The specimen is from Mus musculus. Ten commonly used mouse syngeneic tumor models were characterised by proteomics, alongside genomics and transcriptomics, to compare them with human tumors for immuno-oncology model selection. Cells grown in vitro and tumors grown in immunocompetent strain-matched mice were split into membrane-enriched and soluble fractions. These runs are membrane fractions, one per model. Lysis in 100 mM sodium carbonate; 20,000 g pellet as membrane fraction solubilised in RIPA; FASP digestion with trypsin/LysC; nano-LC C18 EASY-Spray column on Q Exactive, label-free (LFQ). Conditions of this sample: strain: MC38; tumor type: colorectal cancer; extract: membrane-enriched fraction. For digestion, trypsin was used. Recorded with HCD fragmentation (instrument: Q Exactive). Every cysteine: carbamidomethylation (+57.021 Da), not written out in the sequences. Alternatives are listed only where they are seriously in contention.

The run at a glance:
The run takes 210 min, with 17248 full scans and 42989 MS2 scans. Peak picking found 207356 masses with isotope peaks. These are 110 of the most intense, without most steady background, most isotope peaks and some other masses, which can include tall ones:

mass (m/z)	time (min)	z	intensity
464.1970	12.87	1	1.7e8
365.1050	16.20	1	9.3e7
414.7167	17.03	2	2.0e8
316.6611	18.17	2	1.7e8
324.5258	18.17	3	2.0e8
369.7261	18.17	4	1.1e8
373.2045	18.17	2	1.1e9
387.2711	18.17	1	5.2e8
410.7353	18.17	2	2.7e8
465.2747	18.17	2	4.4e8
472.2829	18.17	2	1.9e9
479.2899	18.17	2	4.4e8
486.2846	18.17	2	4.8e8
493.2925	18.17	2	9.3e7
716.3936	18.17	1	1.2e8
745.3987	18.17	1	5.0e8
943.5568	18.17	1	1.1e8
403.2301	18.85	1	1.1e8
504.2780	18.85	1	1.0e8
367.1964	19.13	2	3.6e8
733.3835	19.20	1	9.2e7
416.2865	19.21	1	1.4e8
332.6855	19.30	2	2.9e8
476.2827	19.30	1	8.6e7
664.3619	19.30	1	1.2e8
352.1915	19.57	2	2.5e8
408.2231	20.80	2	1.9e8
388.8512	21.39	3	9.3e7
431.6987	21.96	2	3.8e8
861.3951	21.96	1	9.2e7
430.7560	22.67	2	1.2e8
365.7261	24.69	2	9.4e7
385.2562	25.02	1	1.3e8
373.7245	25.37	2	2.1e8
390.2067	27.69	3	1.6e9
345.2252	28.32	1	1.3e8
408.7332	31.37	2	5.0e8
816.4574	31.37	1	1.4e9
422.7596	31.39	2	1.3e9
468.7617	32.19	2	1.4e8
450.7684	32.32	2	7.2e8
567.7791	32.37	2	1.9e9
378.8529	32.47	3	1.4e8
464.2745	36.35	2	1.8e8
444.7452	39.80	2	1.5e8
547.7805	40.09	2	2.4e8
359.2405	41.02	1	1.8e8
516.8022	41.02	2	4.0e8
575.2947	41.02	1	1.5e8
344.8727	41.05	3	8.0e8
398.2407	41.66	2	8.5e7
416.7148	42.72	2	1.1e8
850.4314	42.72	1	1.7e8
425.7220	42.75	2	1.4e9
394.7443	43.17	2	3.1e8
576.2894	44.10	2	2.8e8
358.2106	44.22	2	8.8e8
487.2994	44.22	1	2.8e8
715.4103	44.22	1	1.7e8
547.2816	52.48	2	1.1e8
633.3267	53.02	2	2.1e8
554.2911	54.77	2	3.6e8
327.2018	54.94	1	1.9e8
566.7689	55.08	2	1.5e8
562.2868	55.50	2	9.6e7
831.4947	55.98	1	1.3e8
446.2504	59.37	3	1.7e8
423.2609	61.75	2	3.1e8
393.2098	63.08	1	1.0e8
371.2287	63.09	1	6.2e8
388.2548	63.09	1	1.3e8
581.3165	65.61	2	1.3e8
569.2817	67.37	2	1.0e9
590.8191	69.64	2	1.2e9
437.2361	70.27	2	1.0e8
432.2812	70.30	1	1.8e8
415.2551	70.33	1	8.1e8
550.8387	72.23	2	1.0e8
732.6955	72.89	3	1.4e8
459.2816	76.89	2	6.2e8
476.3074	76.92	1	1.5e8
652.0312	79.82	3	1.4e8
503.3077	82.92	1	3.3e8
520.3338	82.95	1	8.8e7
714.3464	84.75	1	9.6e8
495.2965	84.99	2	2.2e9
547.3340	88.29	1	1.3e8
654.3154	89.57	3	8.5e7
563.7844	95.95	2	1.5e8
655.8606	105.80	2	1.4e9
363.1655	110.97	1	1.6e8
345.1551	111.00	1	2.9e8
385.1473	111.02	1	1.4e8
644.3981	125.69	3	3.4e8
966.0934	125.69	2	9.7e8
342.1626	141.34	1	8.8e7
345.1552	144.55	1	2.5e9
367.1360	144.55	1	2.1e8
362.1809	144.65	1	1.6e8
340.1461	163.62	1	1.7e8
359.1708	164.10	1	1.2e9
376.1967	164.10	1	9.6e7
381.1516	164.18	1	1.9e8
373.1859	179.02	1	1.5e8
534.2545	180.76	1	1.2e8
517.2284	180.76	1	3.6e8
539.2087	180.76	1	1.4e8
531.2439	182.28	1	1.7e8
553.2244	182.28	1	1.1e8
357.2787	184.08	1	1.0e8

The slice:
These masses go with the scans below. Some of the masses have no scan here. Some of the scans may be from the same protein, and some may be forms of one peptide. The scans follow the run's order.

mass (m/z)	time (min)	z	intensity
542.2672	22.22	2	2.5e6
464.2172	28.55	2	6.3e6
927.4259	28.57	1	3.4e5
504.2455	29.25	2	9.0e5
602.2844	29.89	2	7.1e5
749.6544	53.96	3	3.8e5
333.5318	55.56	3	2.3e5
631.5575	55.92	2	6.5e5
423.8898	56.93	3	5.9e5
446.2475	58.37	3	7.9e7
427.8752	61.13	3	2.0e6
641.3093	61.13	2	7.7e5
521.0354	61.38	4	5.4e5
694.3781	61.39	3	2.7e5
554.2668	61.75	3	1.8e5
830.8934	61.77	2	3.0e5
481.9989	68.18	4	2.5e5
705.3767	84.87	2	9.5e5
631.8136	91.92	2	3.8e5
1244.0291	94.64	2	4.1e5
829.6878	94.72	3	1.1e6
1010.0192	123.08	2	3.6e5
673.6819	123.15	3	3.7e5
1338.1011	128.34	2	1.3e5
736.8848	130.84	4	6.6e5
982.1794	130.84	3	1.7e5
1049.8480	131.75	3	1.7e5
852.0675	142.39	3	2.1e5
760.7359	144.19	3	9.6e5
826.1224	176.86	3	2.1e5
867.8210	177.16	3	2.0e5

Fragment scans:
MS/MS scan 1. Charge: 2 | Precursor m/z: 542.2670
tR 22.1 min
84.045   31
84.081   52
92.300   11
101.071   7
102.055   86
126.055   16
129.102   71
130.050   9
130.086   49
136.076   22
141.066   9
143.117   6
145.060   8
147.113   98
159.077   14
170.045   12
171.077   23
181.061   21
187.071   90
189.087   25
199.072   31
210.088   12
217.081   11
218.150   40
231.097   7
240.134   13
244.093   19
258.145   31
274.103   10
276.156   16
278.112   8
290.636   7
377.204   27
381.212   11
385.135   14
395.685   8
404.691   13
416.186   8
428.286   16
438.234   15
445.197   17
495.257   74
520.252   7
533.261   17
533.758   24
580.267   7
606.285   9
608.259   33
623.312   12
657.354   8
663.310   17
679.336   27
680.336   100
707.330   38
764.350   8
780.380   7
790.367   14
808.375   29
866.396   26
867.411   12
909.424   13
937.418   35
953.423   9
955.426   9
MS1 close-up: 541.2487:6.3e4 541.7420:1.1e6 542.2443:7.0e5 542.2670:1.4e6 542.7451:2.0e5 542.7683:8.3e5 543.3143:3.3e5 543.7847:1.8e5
Fragment assignments: imm(E-H2O) = 84.045, imm(K-NH3) = 84.081, imm(Q) = 101.071, imm(E) = 102.055, y1-H2O = 129.102, y1-NH3 = 130.086, imm(Y) = 136.076, y1 = 147.113, y2-H2O = 258.145, y2 = 276.156, y3 = 377.204, b6-H2O++ = 395.685, b6++ = 404.691, b3 = 445.197, precursor-H2O++ = 533.261, precursor-NH3++ = 533.758, a4 = 580.267, b4 = 608.259, a5 = 679.336, b5 = 707.330, a6 = 780.380, b6-H2O = 790.367, b6 = 808.375, a7 = 909.424, b7 = 937.418
Peptide call: RCQYVTEK
Posterior probability: 99%
Source protein: Fructose-bisphosphate aldolase A (Aldoa, P05064) (or a close relative)
Probable second peptide in the scan: ESGEGQGGYAK (2+, m/z 541.74): b2 = 217.081, y2 = 218.150, b3 = 274.103, y3 = 381.212, y4 = 438.234, y5 = 495.257, y6 = 623.312, y7 = 680.336, y9 = 866.396

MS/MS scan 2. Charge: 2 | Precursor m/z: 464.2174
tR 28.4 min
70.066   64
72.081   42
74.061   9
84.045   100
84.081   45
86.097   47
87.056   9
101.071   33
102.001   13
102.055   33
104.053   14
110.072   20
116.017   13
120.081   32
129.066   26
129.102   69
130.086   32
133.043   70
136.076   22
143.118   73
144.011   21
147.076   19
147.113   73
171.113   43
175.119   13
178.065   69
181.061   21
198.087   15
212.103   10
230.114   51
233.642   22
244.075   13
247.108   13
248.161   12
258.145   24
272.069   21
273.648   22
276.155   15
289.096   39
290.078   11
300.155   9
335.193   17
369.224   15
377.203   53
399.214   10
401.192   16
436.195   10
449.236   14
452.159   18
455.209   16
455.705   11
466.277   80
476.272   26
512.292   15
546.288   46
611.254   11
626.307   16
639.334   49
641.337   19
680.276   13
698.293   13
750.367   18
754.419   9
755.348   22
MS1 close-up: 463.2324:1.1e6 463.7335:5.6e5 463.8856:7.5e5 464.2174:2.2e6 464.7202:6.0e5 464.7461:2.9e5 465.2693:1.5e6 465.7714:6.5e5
Against scan 1, the neutral mass is about 156.10 Da lighter. Recurring here: scan 1's y1, y2 and y3. Moved by the same mass: scan 1's b3 to 289.096 (b2 here), b4 to 452.159 (b3 here).
Fragment assignments: imm(V) = 72.081, imm(T) = 74.061, imm(E-H2O) = 84.045, imm(K-NH3) = 84.081, imm(Q) = 101.071, imm(E) = 102.055, y1-H2O = 129.102, y1-NH3 = 130.086, a1 = 133.043, imm(Y) = 136.076, y1 = 147.113, y2-H2O = 258.145, b2-NH3 = 272.069, y2 = 276.155, b2 = 289.096, y3 = 377.203, b3 = 452.159, precursor-H2O++ = 455.209, precursor-NH3++ = 455.705, y4 = 476.272, y5 = 639.334, y6-NH3 = 750.367
Peptide call: CQYVTEK
Posterior probability: 99%
Source protein: Fructose-bisphosphate aldolase A (Aldoa, P05064) (or a close relative)

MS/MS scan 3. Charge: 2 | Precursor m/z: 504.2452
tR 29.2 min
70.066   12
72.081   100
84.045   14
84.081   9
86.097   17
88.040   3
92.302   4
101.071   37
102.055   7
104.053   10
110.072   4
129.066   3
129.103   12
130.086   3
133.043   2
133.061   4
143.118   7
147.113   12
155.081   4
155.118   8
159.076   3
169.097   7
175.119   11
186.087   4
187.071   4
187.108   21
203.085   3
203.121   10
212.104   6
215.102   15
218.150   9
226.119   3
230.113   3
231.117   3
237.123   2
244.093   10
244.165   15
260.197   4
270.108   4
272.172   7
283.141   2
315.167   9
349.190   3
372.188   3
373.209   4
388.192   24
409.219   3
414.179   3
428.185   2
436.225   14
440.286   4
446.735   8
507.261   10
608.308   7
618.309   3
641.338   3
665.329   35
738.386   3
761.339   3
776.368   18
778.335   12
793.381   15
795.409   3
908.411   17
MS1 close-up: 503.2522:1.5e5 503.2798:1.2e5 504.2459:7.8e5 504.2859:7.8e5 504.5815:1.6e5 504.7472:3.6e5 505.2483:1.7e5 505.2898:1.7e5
Fragment assignments: imm(V) = 72.081, imm(Q-NH3) = 84.045, imm(K-NH3) = 84.081, imm(D) = 88.040, imm(Q) = 101.071, imm(M) = 104.053, y1-H2O = 129.103, y1-NH3 = 130.086, y1 = 147.113, internal-GT = 159.076, internal-QG = 186.087, a2 = 187.108, internal-MA = 203.085, internal-GTA-H2O = 212.104, b2 = 215.102, y2 = 218.150, internal-GTA = 230.113, internal-DQ = 244.093, a3 = 315.167, y3 = 349.190, y8-H2O++ = 388.192, y4 = 436.225, y5 = 507.261, y6 = 608.308, y7 = 665.329, y8-NH3 = 776.368, y8 = 793.381, y9 = 908.411
Peptide call: VDQGTASMAK
Posterior probability: 99%
Source protein: Isoform 2 of Inhibitor of nuclear factor kappa-B kinase-interacting protein (Ikbip, Q9DBZ1-2)

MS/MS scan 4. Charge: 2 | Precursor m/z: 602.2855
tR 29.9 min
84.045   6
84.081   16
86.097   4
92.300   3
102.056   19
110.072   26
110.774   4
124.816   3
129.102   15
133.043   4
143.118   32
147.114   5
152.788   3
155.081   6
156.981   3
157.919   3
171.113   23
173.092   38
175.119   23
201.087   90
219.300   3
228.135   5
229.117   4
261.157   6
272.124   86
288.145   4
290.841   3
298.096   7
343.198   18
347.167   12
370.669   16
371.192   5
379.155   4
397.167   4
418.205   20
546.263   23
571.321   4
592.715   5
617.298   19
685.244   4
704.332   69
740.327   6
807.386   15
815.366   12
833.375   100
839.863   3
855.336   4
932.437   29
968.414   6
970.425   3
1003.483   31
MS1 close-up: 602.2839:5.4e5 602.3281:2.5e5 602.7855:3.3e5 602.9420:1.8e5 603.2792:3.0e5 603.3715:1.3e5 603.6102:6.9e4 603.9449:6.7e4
Fragment assignments: imm(E-H2O) = 84.045, imm(E) = 102.056, internal-AV-CO = 143.118, internal-AV = 171.113, a2 = 173.092, y1 = 175.119, b2 = 201.087, internal-VE = 229.117, b3 = 272.124, a4 = 343.198, y3 = 347.167, b4 = 371.192, y4 = 418.205, y5 = 546.263, y6 = 617.298, y7 = 704.332, y8-H2O = 815.366, y8 = 833.375, y9 = 932.437, y10 = 1003.483
Peptide call: AEAVESAQAGDR
Posterior probability: 99%
Source protein: DNA replication licensing factor MCM6 (Mcm6, P97311)

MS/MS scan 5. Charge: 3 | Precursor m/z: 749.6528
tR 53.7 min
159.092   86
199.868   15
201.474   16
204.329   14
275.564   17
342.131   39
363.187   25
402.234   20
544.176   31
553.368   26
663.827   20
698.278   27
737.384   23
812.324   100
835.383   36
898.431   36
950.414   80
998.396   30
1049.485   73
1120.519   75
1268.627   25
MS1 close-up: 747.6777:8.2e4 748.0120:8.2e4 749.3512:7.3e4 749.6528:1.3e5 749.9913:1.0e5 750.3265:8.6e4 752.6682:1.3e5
Fragment assignments: imm(W) = 159.092, y3 = 363.187, b6 = 698.278, b7 = 812.324, y8 = 835.383, y9 = 950.414, b8 = 998.396, y10 = 1049.485, y11 = 1120.519
Peptide call: HSESEQNWEAVDGSQAESEK
Posterior probability: 90%
Source protein: Cation-independent mannose-6-phosphate receptor (Igf2r, Q07113)

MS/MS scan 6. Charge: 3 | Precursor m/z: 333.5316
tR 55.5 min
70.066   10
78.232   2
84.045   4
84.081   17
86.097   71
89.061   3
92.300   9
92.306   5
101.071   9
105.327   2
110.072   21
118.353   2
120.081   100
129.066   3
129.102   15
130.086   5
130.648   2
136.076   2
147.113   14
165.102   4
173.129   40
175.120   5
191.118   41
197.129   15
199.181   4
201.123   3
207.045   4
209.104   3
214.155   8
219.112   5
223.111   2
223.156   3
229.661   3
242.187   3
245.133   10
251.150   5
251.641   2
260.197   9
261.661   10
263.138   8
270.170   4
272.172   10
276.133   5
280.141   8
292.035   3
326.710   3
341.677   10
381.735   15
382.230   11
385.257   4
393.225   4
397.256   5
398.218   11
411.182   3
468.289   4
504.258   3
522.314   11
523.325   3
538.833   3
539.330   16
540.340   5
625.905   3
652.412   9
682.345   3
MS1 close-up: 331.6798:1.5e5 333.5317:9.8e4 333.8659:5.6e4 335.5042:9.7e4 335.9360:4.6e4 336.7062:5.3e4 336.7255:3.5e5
Fragment assignments: imm(Q-NH3) = 84.045, imm(K-NH3) = 84.081, imm(L/I) = 86.097, imm(Q) = 101.071, imm(H) = 110.072, imm(F) = 120.081, y1-H2O = 129.102, y1-NH3 = 130.086, y1 = 147.113, a2 = 191.118, internal-AH = 209.104, b2 = 219.112, internal-HL-CO = 223.156, y2-H2O = 242.187, internal-HL = 251.150, y2 = 260.197, y5++ = 270.170, internal-FQ = 276.133, internal-AAH = 280.141, y6++ = 326.710, y7-NH3++ = 382.230, internal-IAAH = 393.225, y3 = 397.256, y4 = 468.289, y5 = 539.330, y6 = 652.412
Peptide call: AFQIAAHLK
Posterior probability: 99%
Source protein: Isoform 2 of Inhibitor of nuclear factor kappa-B kinase-interacting protein (Ikbip, Q9DBZ1-2)

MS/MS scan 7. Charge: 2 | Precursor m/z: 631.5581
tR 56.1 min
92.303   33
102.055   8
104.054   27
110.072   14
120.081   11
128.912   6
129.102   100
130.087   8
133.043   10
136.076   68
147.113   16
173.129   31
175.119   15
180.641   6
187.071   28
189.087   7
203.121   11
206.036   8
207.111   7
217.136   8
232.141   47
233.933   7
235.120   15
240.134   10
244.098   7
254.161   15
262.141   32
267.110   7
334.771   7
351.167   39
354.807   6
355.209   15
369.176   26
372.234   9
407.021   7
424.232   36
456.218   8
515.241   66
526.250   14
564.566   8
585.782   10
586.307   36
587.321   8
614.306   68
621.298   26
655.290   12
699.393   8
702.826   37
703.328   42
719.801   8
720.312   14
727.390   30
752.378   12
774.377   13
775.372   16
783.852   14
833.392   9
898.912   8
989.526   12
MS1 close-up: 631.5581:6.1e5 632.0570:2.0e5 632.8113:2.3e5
Fragment assignments: -
Peptide call: none found

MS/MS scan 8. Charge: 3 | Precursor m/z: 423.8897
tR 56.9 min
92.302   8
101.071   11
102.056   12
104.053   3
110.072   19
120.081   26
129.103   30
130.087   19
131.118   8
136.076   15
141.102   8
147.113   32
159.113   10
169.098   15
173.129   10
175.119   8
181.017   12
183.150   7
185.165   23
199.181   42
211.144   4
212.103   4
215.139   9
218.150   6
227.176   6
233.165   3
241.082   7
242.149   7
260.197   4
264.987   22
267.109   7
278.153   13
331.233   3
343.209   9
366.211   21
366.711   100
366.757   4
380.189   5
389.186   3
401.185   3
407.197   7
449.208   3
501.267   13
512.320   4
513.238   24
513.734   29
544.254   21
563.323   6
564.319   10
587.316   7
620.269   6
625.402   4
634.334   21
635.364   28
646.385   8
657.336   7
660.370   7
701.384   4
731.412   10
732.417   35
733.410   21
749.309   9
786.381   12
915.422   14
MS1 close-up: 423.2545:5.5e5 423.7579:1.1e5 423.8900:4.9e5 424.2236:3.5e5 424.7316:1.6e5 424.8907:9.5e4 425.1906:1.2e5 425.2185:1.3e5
Fragment assignments: imm(Q) = 101.071, imm(E) = 102.056, imm(M) = 104.053, imm(H) = 110.072, y1-H2O = 129.103, y1-NH3 = 130.087, y1 = 147.113, a2 = 199.181, b2 = 227.176, y2 = 278.153, y3-H2O = 389.186, y3 = 407.197, y7-H2O++ = 449.208, y8-H2O++ = 513.238, y8-NH3++ = 513.734, y4 = 544.254, y5 = 657.336, y6 = 786.381, y7 = 915.422
Peptide call: LLQEEIHEMK
Posterior probability: 99%
Source protein: Isoform 2 of Inhibitor of nuclear factor kappa-B kinase-interacting protein (Ikbip, Q9DBZ1-2)

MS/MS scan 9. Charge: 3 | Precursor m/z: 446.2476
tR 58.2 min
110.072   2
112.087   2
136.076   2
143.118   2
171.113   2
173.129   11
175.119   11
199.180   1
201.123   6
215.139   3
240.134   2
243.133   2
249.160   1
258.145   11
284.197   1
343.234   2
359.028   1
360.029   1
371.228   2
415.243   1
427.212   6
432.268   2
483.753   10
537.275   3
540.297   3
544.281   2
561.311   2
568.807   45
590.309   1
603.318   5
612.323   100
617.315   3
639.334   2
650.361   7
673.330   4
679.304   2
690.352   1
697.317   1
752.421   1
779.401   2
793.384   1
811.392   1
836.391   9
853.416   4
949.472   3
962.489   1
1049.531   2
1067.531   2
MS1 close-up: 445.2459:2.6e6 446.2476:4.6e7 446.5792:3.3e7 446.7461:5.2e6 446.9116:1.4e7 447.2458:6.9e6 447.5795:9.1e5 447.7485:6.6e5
Fragment assignments: imm(R-NH3) = 112.087, y1 = 175.119, b3-H2O = 240.134, b3 = 258.145, a4 = 343.234, b4 = 371.228, y8++ = 483.753, y9++ = 540.297, b8 = 836.391, b9 = 949.472
Peptide call: VGTLSFCALGRR
Posterior probability: 45%
Competing matches: VTGLSFCALGRR 35%
Source protein: Uncharacterized protein (Rnasel, Q8BIY0), if the peptide is right

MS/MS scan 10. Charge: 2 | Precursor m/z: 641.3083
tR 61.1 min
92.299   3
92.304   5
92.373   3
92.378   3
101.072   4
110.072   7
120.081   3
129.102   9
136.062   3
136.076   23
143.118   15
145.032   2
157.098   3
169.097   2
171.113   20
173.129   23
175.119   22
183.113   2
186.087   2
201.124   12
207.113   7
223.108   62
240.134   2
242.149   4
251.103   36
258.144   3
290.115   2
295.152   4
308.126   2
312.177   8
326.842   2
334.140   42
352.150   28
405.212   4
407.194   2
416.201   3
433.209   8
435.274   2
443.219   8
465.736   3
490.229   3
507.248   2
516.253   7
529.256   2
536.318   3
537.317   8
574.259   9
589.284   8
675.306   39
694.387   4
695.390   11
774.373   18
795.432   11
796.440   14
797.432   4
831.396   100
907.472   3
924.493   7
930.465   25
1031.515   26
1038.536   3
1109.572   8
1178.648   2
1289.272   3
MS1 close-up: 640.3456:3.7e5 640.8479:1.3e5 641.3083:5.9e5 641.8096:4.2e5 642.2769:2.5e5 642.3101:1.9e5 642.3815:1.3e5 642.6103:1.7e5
Fragment assignments: imm(H) = 110.072, internal-VG-CO = 129.102, imm(Y) = 136.076, internal-VG = 157.098, internal-TV-CO = 173.129, y1 = 175.119, internal-TV-H2O = 183.113, internal-TV = 201.124, a2 = 223.108, internal-TVG-H2O = 240.134, b2 = 251.103, internal-TVG = 258.144, y2-NH3 = 295.152, y2 = 312.177, b3-H2O = 334.140, b3 = 352.150, y7-H2O++ = 407.194, y7++ = 416.201, b4-H2O = 433.209, y3 = 443.219, y8++ = 465.736, b5-H2O = 490.229, y9++ = 516.253, y4 = 574.259, y10-NH3++ = 589.284, y5 = 675.306, y6 = 774.373, y7 = 831.396, y8 = 930.465, y9 = 1031.515
Peptide call: SYTVGVTMMHR
Posterior probability: 99%
Source protein: Serpin H1 (Serpinh1, P19324)

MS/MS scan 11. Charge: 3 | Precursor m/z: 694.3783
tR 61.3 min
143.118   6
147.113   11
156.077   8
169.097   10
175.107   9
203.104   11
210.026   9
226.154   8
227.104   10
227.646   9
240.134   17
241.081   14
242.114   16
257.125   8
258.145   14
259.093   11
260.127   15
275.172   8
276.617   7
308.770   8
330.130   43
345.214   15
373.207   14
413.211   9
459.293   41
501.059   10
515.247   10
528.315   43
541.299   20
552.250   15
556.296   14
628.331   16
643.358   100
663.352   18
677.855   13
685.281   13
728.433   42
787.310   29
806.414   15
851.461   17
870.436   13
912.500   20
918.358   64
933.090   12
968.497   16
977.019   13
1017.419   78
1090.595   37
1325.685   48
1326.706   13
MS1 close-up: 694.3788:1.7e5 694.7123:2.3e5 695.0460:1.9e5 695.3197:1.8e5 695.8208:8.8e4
Fragment assignments: y1 = 147.113, b2-H2O = 240.134, b2 = 258.145, y2 = 275.172, b5 = 515.247, y5 = 528.315, y10-H2O++ = 541.299, b6 = 628.331, y12++ = 663.352, y7 = 728.433, y17++ = 912.500, y18-NH3++ = 968.497, y18++ = 977.019, y12 = 1325.685
Peptide call: KEAGELKPEEEITVGPVQK
Posterior probability: 99%
Source protein: Coatomer subunit beta (Copb1, Q9JIF7)

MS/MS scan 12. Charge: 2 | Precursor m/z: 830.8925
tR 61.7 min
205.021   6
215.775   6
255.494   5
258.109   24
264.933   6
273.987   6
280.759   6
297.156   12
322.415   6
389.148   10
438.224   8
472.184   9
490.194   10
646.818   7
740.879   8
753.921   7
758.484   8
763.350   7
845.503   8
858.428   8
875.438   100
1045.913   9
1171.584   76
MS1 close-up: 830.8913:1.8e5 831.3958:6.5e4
Fragment assignments: b2 = 258.109, internal-PAQ = 297.156, b3 = 389.148, y8++ = 438.224, b4-H2O = 472.184, b4 = 490.194, y8 = 875.438, y11 = 1171.584
Peptide call: QEMTPAQPPGSSFQR
Posterior probability: 90%
Source protein: Coiled-coil domain-containing protein 137 (Ccdc137, Q8R0K4)

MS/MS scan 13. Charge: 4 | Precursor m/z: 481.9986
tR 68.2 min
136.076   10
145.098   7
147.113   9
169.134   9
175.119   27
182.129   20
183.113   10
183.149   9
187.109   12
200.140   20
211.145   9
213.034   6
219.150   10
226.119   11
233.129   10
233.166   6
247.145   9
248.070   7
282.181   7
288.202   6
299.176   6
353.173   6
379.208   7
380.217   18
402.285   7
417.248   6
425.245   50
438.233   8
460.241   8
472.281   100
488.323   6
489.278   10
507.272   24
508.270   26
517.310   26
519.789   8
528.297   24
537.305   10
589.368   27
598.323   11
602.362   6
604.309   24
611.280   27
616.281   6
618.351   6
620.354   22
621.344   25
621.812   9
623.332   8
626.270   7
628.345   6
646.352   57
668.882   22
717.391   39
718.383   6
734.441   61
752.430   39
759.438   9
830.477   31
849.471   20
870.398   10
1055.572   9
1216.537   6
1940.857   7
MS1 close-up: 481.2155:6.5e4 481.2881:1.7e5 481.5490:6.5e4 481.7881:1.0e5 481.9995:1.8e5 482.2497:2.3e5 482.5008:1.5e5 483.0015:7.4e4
Fragment assignments: y1 = 175.119, b2 = 248.070, internal-PLA = 282.181, y6++ = 380.217, y3 = 402.285, y16++++ = 460.241, y4 = 517.310, y9-NH3++ = 519.789, y9++ = 528.297, y11++ = 620.354, y5-H2O = 628.345, y5 = 646.352, y12++ = 668.882, y6 = 759.438, y7 = 830.477, b8 = 870.398, y9 = 1055.572
Peptide call: SCFGHPLAPQALEDVKR
Posterior probability: 99%
Source protein: Mitochondrial Rho GTPase 2 (Rhot2, Q8JZN7)

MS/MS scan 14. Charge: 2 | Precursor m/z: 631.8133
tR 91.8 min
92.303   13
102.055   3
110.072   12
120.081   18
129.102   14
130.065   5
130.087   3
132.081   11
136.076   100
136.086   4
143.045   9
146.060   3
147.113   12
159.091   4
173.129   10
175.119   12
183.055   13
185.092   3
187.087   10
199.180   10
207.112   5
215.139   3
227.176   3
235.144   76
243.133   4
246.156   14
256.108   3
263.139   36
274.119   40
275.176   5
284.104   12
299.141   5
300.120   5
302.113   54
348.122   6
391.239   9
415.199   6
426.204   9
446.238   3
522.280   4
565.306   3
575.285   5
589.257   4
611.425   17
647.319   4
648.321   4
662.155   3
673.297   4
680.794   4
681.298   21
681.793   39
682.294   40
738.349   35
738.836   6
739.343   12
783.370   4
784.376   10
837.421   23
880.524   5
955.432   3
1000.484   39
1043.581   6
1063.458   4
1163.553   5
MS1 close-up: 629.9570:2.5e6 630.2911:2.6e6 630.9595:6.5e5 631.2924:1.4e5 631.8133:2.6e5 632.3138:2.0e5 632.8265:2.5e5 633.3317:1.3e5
Fragment assignments: imm(E) = 102.055, y1-H2O = 129.102, y1-NH3 = 130.087, imm(Y) = 136.076, y1 = 147.113, a2 = 235.144, b2 = 263.139, internal-SEM = 348.122, y3 = 391.239, b3 = 426.204, y4 = 522.280, y6 = 738.349, y7 = 837.421, y8 = 1000.484, y9 = 1163.553
Peptide call: VYYVSEMMLK
Posterior probability: 99%
Source protein: 60S ribosome subunit biogenesis protein NIP7 homolog (Nip7, Q9CXK8)

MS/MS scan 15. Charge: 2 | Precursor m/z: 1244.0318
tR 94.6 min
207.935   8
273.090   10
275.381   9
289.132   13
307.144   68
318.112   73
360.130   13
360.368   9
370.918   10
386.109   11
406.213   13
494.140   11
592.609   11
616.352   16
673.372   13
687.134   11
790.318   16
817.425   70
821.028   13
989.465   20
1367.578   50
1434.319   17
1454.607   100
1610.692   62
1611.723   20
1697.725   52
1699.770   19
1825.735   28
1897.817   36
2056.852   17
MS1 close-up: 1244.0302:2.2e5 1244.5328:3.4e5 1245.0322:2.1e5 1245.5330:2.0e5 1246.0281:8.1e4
Fragment assignments: y2-H2O = 289.132, y2 = 307.144, b3 = 318.112, y3 = 406.213, y5 = 616.352, y6 = 673.372, b8 = 790.318, y8 = 817.425, y10 = 989.465, y13 = 1367.578, y14 = 1454.607, y16 = 1610.692, y17 = 1697.725, y21 = 2056.852
Peptide call: DAMICAGASGVSSCMGDSGGPLVCK
Posterior probability: 99%
Source protein: Chymotrypsinogen A (P00766, Bos taurus), a common contaminant

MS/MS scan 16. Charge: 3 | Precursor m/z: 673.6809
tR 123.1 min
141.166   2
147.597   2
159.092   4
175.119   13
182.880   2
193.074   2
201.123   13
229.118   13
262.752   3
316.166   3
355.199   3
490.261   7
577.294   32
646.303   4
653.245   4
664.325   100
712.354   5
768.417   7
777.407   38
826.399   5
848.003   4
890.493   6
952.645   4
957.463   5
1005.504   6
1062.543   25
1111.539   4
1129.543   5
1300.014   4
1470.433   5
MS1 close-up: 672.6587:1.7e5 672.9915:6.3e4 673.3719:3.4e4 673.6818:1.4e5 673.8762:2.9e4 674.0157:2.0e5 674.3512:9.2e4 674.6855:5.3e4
Fragment assignments: y1 = 175.119, a2 = 201.123, b2 = 229.118, y4 = 490.261, y5 = 577.294, y6 = 664.325, b7-H2O = 712.354, y7 = 777.407, b8-H2O = 826.399, y8 = 890.493, y10 = 1062.543, b11-H2O = 1111.539, b11 = 1129.543
Peptide call: VETATVENIGDLLSSSIDR
Posterior probability: 99%
Source protein: Isoform 2 of Inhibitor of nuclear factor kappa-B kinase-interacting protein (Ikbip, Q9DBZ1-2)

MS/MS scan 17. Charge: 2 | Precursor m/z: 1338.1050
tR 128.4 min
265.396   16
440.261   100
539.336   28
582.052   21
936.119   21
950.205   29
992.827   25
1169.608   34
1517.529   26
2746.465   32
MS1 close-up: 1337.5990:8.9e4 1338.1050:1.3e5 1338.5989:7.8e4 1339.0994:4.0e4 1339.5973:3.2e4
Fragment assignments: y4 = 440.261, y5 = 539.336, y10 = 1169.608
Peptide call: EEETDENETEWLMEEIQVPAPR as its M+1 isotope
Posterior probability: 60%
Source protein: Cation-independent mannose-6-phosphate receptor (Igf2r, Q07113), if the peptide is right

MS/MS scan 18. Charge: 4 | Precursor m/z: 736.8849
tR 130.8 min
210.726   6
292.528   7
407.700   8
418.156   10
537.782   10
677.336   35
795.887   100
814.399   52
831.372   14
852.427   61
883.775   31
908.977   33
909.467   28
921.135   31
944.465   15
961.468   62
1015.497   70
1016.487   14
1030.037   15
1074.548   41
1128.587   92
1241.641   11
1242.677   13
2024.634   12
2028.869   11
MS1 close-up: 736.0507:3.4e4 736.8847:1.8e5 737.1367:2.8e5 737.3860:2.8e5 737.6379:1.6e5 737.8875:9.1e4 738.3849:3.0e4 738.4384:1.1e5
Fragment assignments: y7++ = 407.700, internal-DSTN = 418.156, y9++ = 537.782, y6 = 677.336, y14++ = 795.887, y7 = 814.399, y15++ = 852.427, y16++ = 908.977, y25+++ = 944.465, y8 = 961.468, b9 = 1015.497, y18++ = 1030.037, y9 = 1074.548, b10 = 1128.587, b11 = 1241.641
Peptide call: LALSEEDKEIIIDSTNVIFHCAATVR
Posterior probability: 90%
Source protein: Fatty acyl-CoA reductase 1 (Far1, Q922J9)

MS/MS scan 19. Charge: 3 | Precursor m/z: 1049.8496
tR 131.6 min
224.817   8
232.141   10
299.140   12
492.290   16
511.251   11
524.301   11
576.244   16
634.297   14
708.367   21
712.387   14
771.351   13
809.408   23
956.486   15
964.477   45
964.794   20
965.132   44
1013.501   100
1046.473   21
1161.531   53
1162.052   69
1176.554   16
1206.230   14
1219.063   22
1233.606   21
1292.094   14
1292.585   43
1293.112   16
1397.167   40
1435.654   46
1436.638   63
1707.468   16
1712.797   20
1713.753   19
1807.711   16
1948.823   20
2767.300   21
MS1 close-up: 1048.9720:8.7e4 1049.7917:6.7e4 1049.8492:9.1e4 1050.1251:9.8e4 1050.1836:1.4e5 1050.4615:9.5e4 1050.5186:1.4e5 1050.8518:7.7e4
Fragment assignments: internal-PVANE = 511.251, y5 = 634.297, y6 = 771.351, b8-NH3 = 809.408, y9 = 1046.473, y20++ = 1161.531, y22++ = 1292.094, y24++ = 1397.167, y12 = 1436.638, y14 = 1712.797
Peptide call: VTGPPIFNPVANEVYLNFESSTHCLADR
Posterior probability: 90%
Source protein: Cation-independent mannose-6-phosphate receptor (Igf2r, Q07113)

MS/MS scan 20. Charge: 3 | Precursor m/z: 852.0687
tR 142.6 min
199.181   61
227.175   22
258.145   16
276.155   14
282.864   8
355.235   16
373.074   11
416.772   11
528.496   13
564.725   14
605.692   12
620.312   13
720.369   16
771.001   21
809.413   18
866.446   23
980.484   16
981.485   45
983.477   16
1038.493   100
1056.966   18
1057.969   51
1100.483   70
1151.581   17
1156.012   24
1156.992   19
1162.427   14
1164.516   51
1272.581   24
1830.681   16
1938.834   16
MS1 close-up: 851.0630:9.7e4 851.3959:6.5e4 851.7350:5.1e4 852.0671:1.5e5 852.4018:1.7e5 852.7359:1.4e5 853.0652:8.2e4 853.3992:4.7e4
Fragment assignments: a2 = 199.181, b2 = 227.175, y2-H2O = 258.145, y2 = 276.155, b3 = 355.235, y5 = 620.312, y7 = 866.446, y8 = 981.485, y9 = 1038.493, y19++ = 1056.966, y20++ = 1100.483, y10 = 1151.581, y21-NH3++ = 1156.012, y21++ = 1164.516, b12 = 1272.581
Peptide call: ILQSSSEVGYDAMLGDFVNMVEK, carrying a sodium ion in place of a proton (+21.982 Da) at an undetermined site
Posterior probability: 90%
Source protein: 60 kDa heat shock protein, mitochondrial (Hspd1, P63038)

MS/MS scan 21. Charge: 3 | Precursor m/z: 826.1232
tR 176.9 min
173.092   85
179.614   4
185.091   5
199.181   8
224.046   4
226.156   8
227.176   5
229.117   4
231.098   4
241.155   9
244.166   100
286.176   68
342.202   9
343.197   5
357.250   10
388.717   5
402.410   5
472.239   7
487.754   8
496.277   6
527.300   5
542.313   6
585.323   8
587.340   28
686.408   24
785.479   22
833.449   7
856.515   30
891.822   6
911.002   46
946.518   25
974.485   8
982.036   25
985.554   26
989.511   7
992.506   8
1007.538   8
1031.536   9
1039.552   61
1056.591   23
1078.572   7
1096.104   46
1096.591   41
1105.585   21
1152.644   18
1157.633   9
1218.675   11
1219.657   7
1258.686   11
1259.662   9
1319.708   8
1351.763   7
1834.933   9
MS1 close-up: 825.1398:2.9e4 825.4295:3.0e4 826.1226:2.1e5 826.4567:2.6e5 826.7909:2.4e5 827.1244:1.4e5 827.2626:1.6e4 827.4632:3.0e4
Fragment assignments: -
Peptide call: none found

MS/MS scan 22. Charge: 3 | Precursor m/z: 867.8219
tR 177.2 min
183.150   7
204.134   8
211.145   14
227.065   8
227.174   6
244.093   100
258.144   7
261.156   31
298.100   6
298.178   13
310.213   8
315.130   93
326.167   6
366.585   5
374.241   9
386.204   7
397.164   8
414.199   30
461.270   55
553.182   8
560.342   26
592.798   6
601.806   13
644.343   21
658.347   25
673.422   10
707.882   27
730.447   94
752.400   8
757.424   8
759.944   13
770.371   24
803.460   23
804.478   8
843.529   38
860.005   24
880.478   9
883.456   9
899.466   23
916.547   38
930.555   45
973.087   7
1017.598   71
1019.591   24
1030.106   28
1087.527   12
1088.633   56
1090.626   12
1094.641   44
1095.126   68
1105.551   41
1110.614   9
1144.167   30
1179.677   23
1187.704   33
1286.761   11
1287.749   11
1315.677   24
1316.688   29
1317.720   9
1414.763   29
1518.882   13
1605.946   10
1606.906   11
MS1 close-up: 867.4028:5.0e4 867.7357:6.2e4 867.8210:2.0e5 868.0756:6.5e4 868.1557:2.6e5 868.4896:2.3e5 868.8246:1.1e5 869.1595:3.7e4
Fragment assignments: -
Peptide call: not identified

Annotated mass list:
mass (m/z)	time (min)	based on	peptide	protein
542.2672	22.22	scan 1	RCQYVTEK	Aldoa (or a close relative)
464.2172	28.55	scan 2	CQYVTEK	Aldoa (or a close relative)
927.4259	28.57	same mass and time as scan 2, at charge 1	CQYVTEK	Aldoa (or a close relative)
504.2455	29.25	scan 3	VDQGTASMAK	Ikbip
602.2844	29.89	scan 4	AEAVESAQAGDR	Mcm6
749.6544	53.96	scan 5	HSESEQNWEAVDGSQAESEK	Igf2r
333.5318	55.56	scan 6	AFQIAAHLK	Ikbip
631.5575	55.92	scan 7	unassigned	-
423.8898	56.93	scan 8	LLQEEIHEMK	Ikbip
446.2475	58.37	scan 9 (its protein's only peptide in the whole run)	VGTLSFCALGRR (only a guess)	Rnasel, if the peptide is right (rests on one peptide)
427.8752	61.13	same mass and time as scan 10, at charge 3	SYTVGVTMMHR	Serpinh1
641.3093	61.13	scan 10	SYTVGVTMMHR	Serpinh1
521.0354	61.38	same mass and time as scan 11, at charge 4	KEAGELKPEEEITVGPVQK	Copb1
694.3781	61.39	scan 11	KEAGELKPEEEITVGPVQK	Copb1
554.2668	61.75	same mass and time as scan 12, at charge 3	QEMTPAQPPGSSFQR	Ccdc137
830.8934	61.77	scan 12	QEMTPAQPPGSSFQR	Ccdc137
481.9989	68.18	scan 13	SCFGHPLAPQALEDVKR	Rhot2
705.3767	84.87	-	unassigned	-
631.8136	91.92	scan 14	VYYVSEMMLK	Nip7
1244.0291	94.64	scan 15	DAMICAGASGVSSCMGDSGGPLVCK	Chymotrypsinogen A (P00766) of Bos taurus, a contaminant
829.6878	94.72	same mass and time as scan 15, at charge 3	DAMICAGASGVSSCMGDSGGPLVCK	Chymotrypsinogen A (P00766) of Bos taurus, a contaminant
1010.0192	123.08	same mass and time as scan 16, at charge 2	VETATVENIGDLLSSSIDR	Ikbip
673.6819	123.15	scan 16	VETATVENIGDLLSSSIDR	Ikbip
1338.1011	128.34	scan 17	EEETDENETEWLMEEIQVPAPR as its M+1 isotope (uncertain)	Igf2r, if the peptide is right
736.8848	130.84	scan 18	LALSEEDKEIIIDSTNVIFHCAATVR	Far1
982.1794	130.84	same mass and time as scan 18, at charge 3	LALSEEDKEIIIDSTNVIFHCAATVR	Far1
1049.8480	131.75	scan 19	VTGPPIFNPVANEVYLNFESSTHCLADR	Igf2r
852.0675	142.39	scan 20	ILQSSSEVGYDAMLGDFVNMVEK + a sodium ion in place of a proton (+21.982 Da) (site open)	Hspd1
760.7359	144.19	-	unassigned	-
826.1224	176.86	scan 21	unassigned	-
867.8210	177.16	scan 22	unassigned	-

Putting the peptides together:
- Scans 1 and 2: 2 peptides of Fructose-bisphosphate aldolase A (Aldoa, P05064). These scans cover residues 201-208 of its 364 residues. Each could also come from a close relative.
- Scans 3, 6, 8 and 16: 4 peptides of Isoform 2 of Inhibitor of nuclear factor kappa-B kinase-interacting protein (Ikbip, Q9DBZ1-2). These scans cover residues 109-127, 154-163 and 203-221 of its 345 residues.
- Scans 5 and 19: 2 peptides of Cation-independent mannose-6-phosphate receptor (Igf2r, Q07113). These scans cover residues 487-506 and 1720-1747 of its 2483 residues. Scan 17 may belong here too.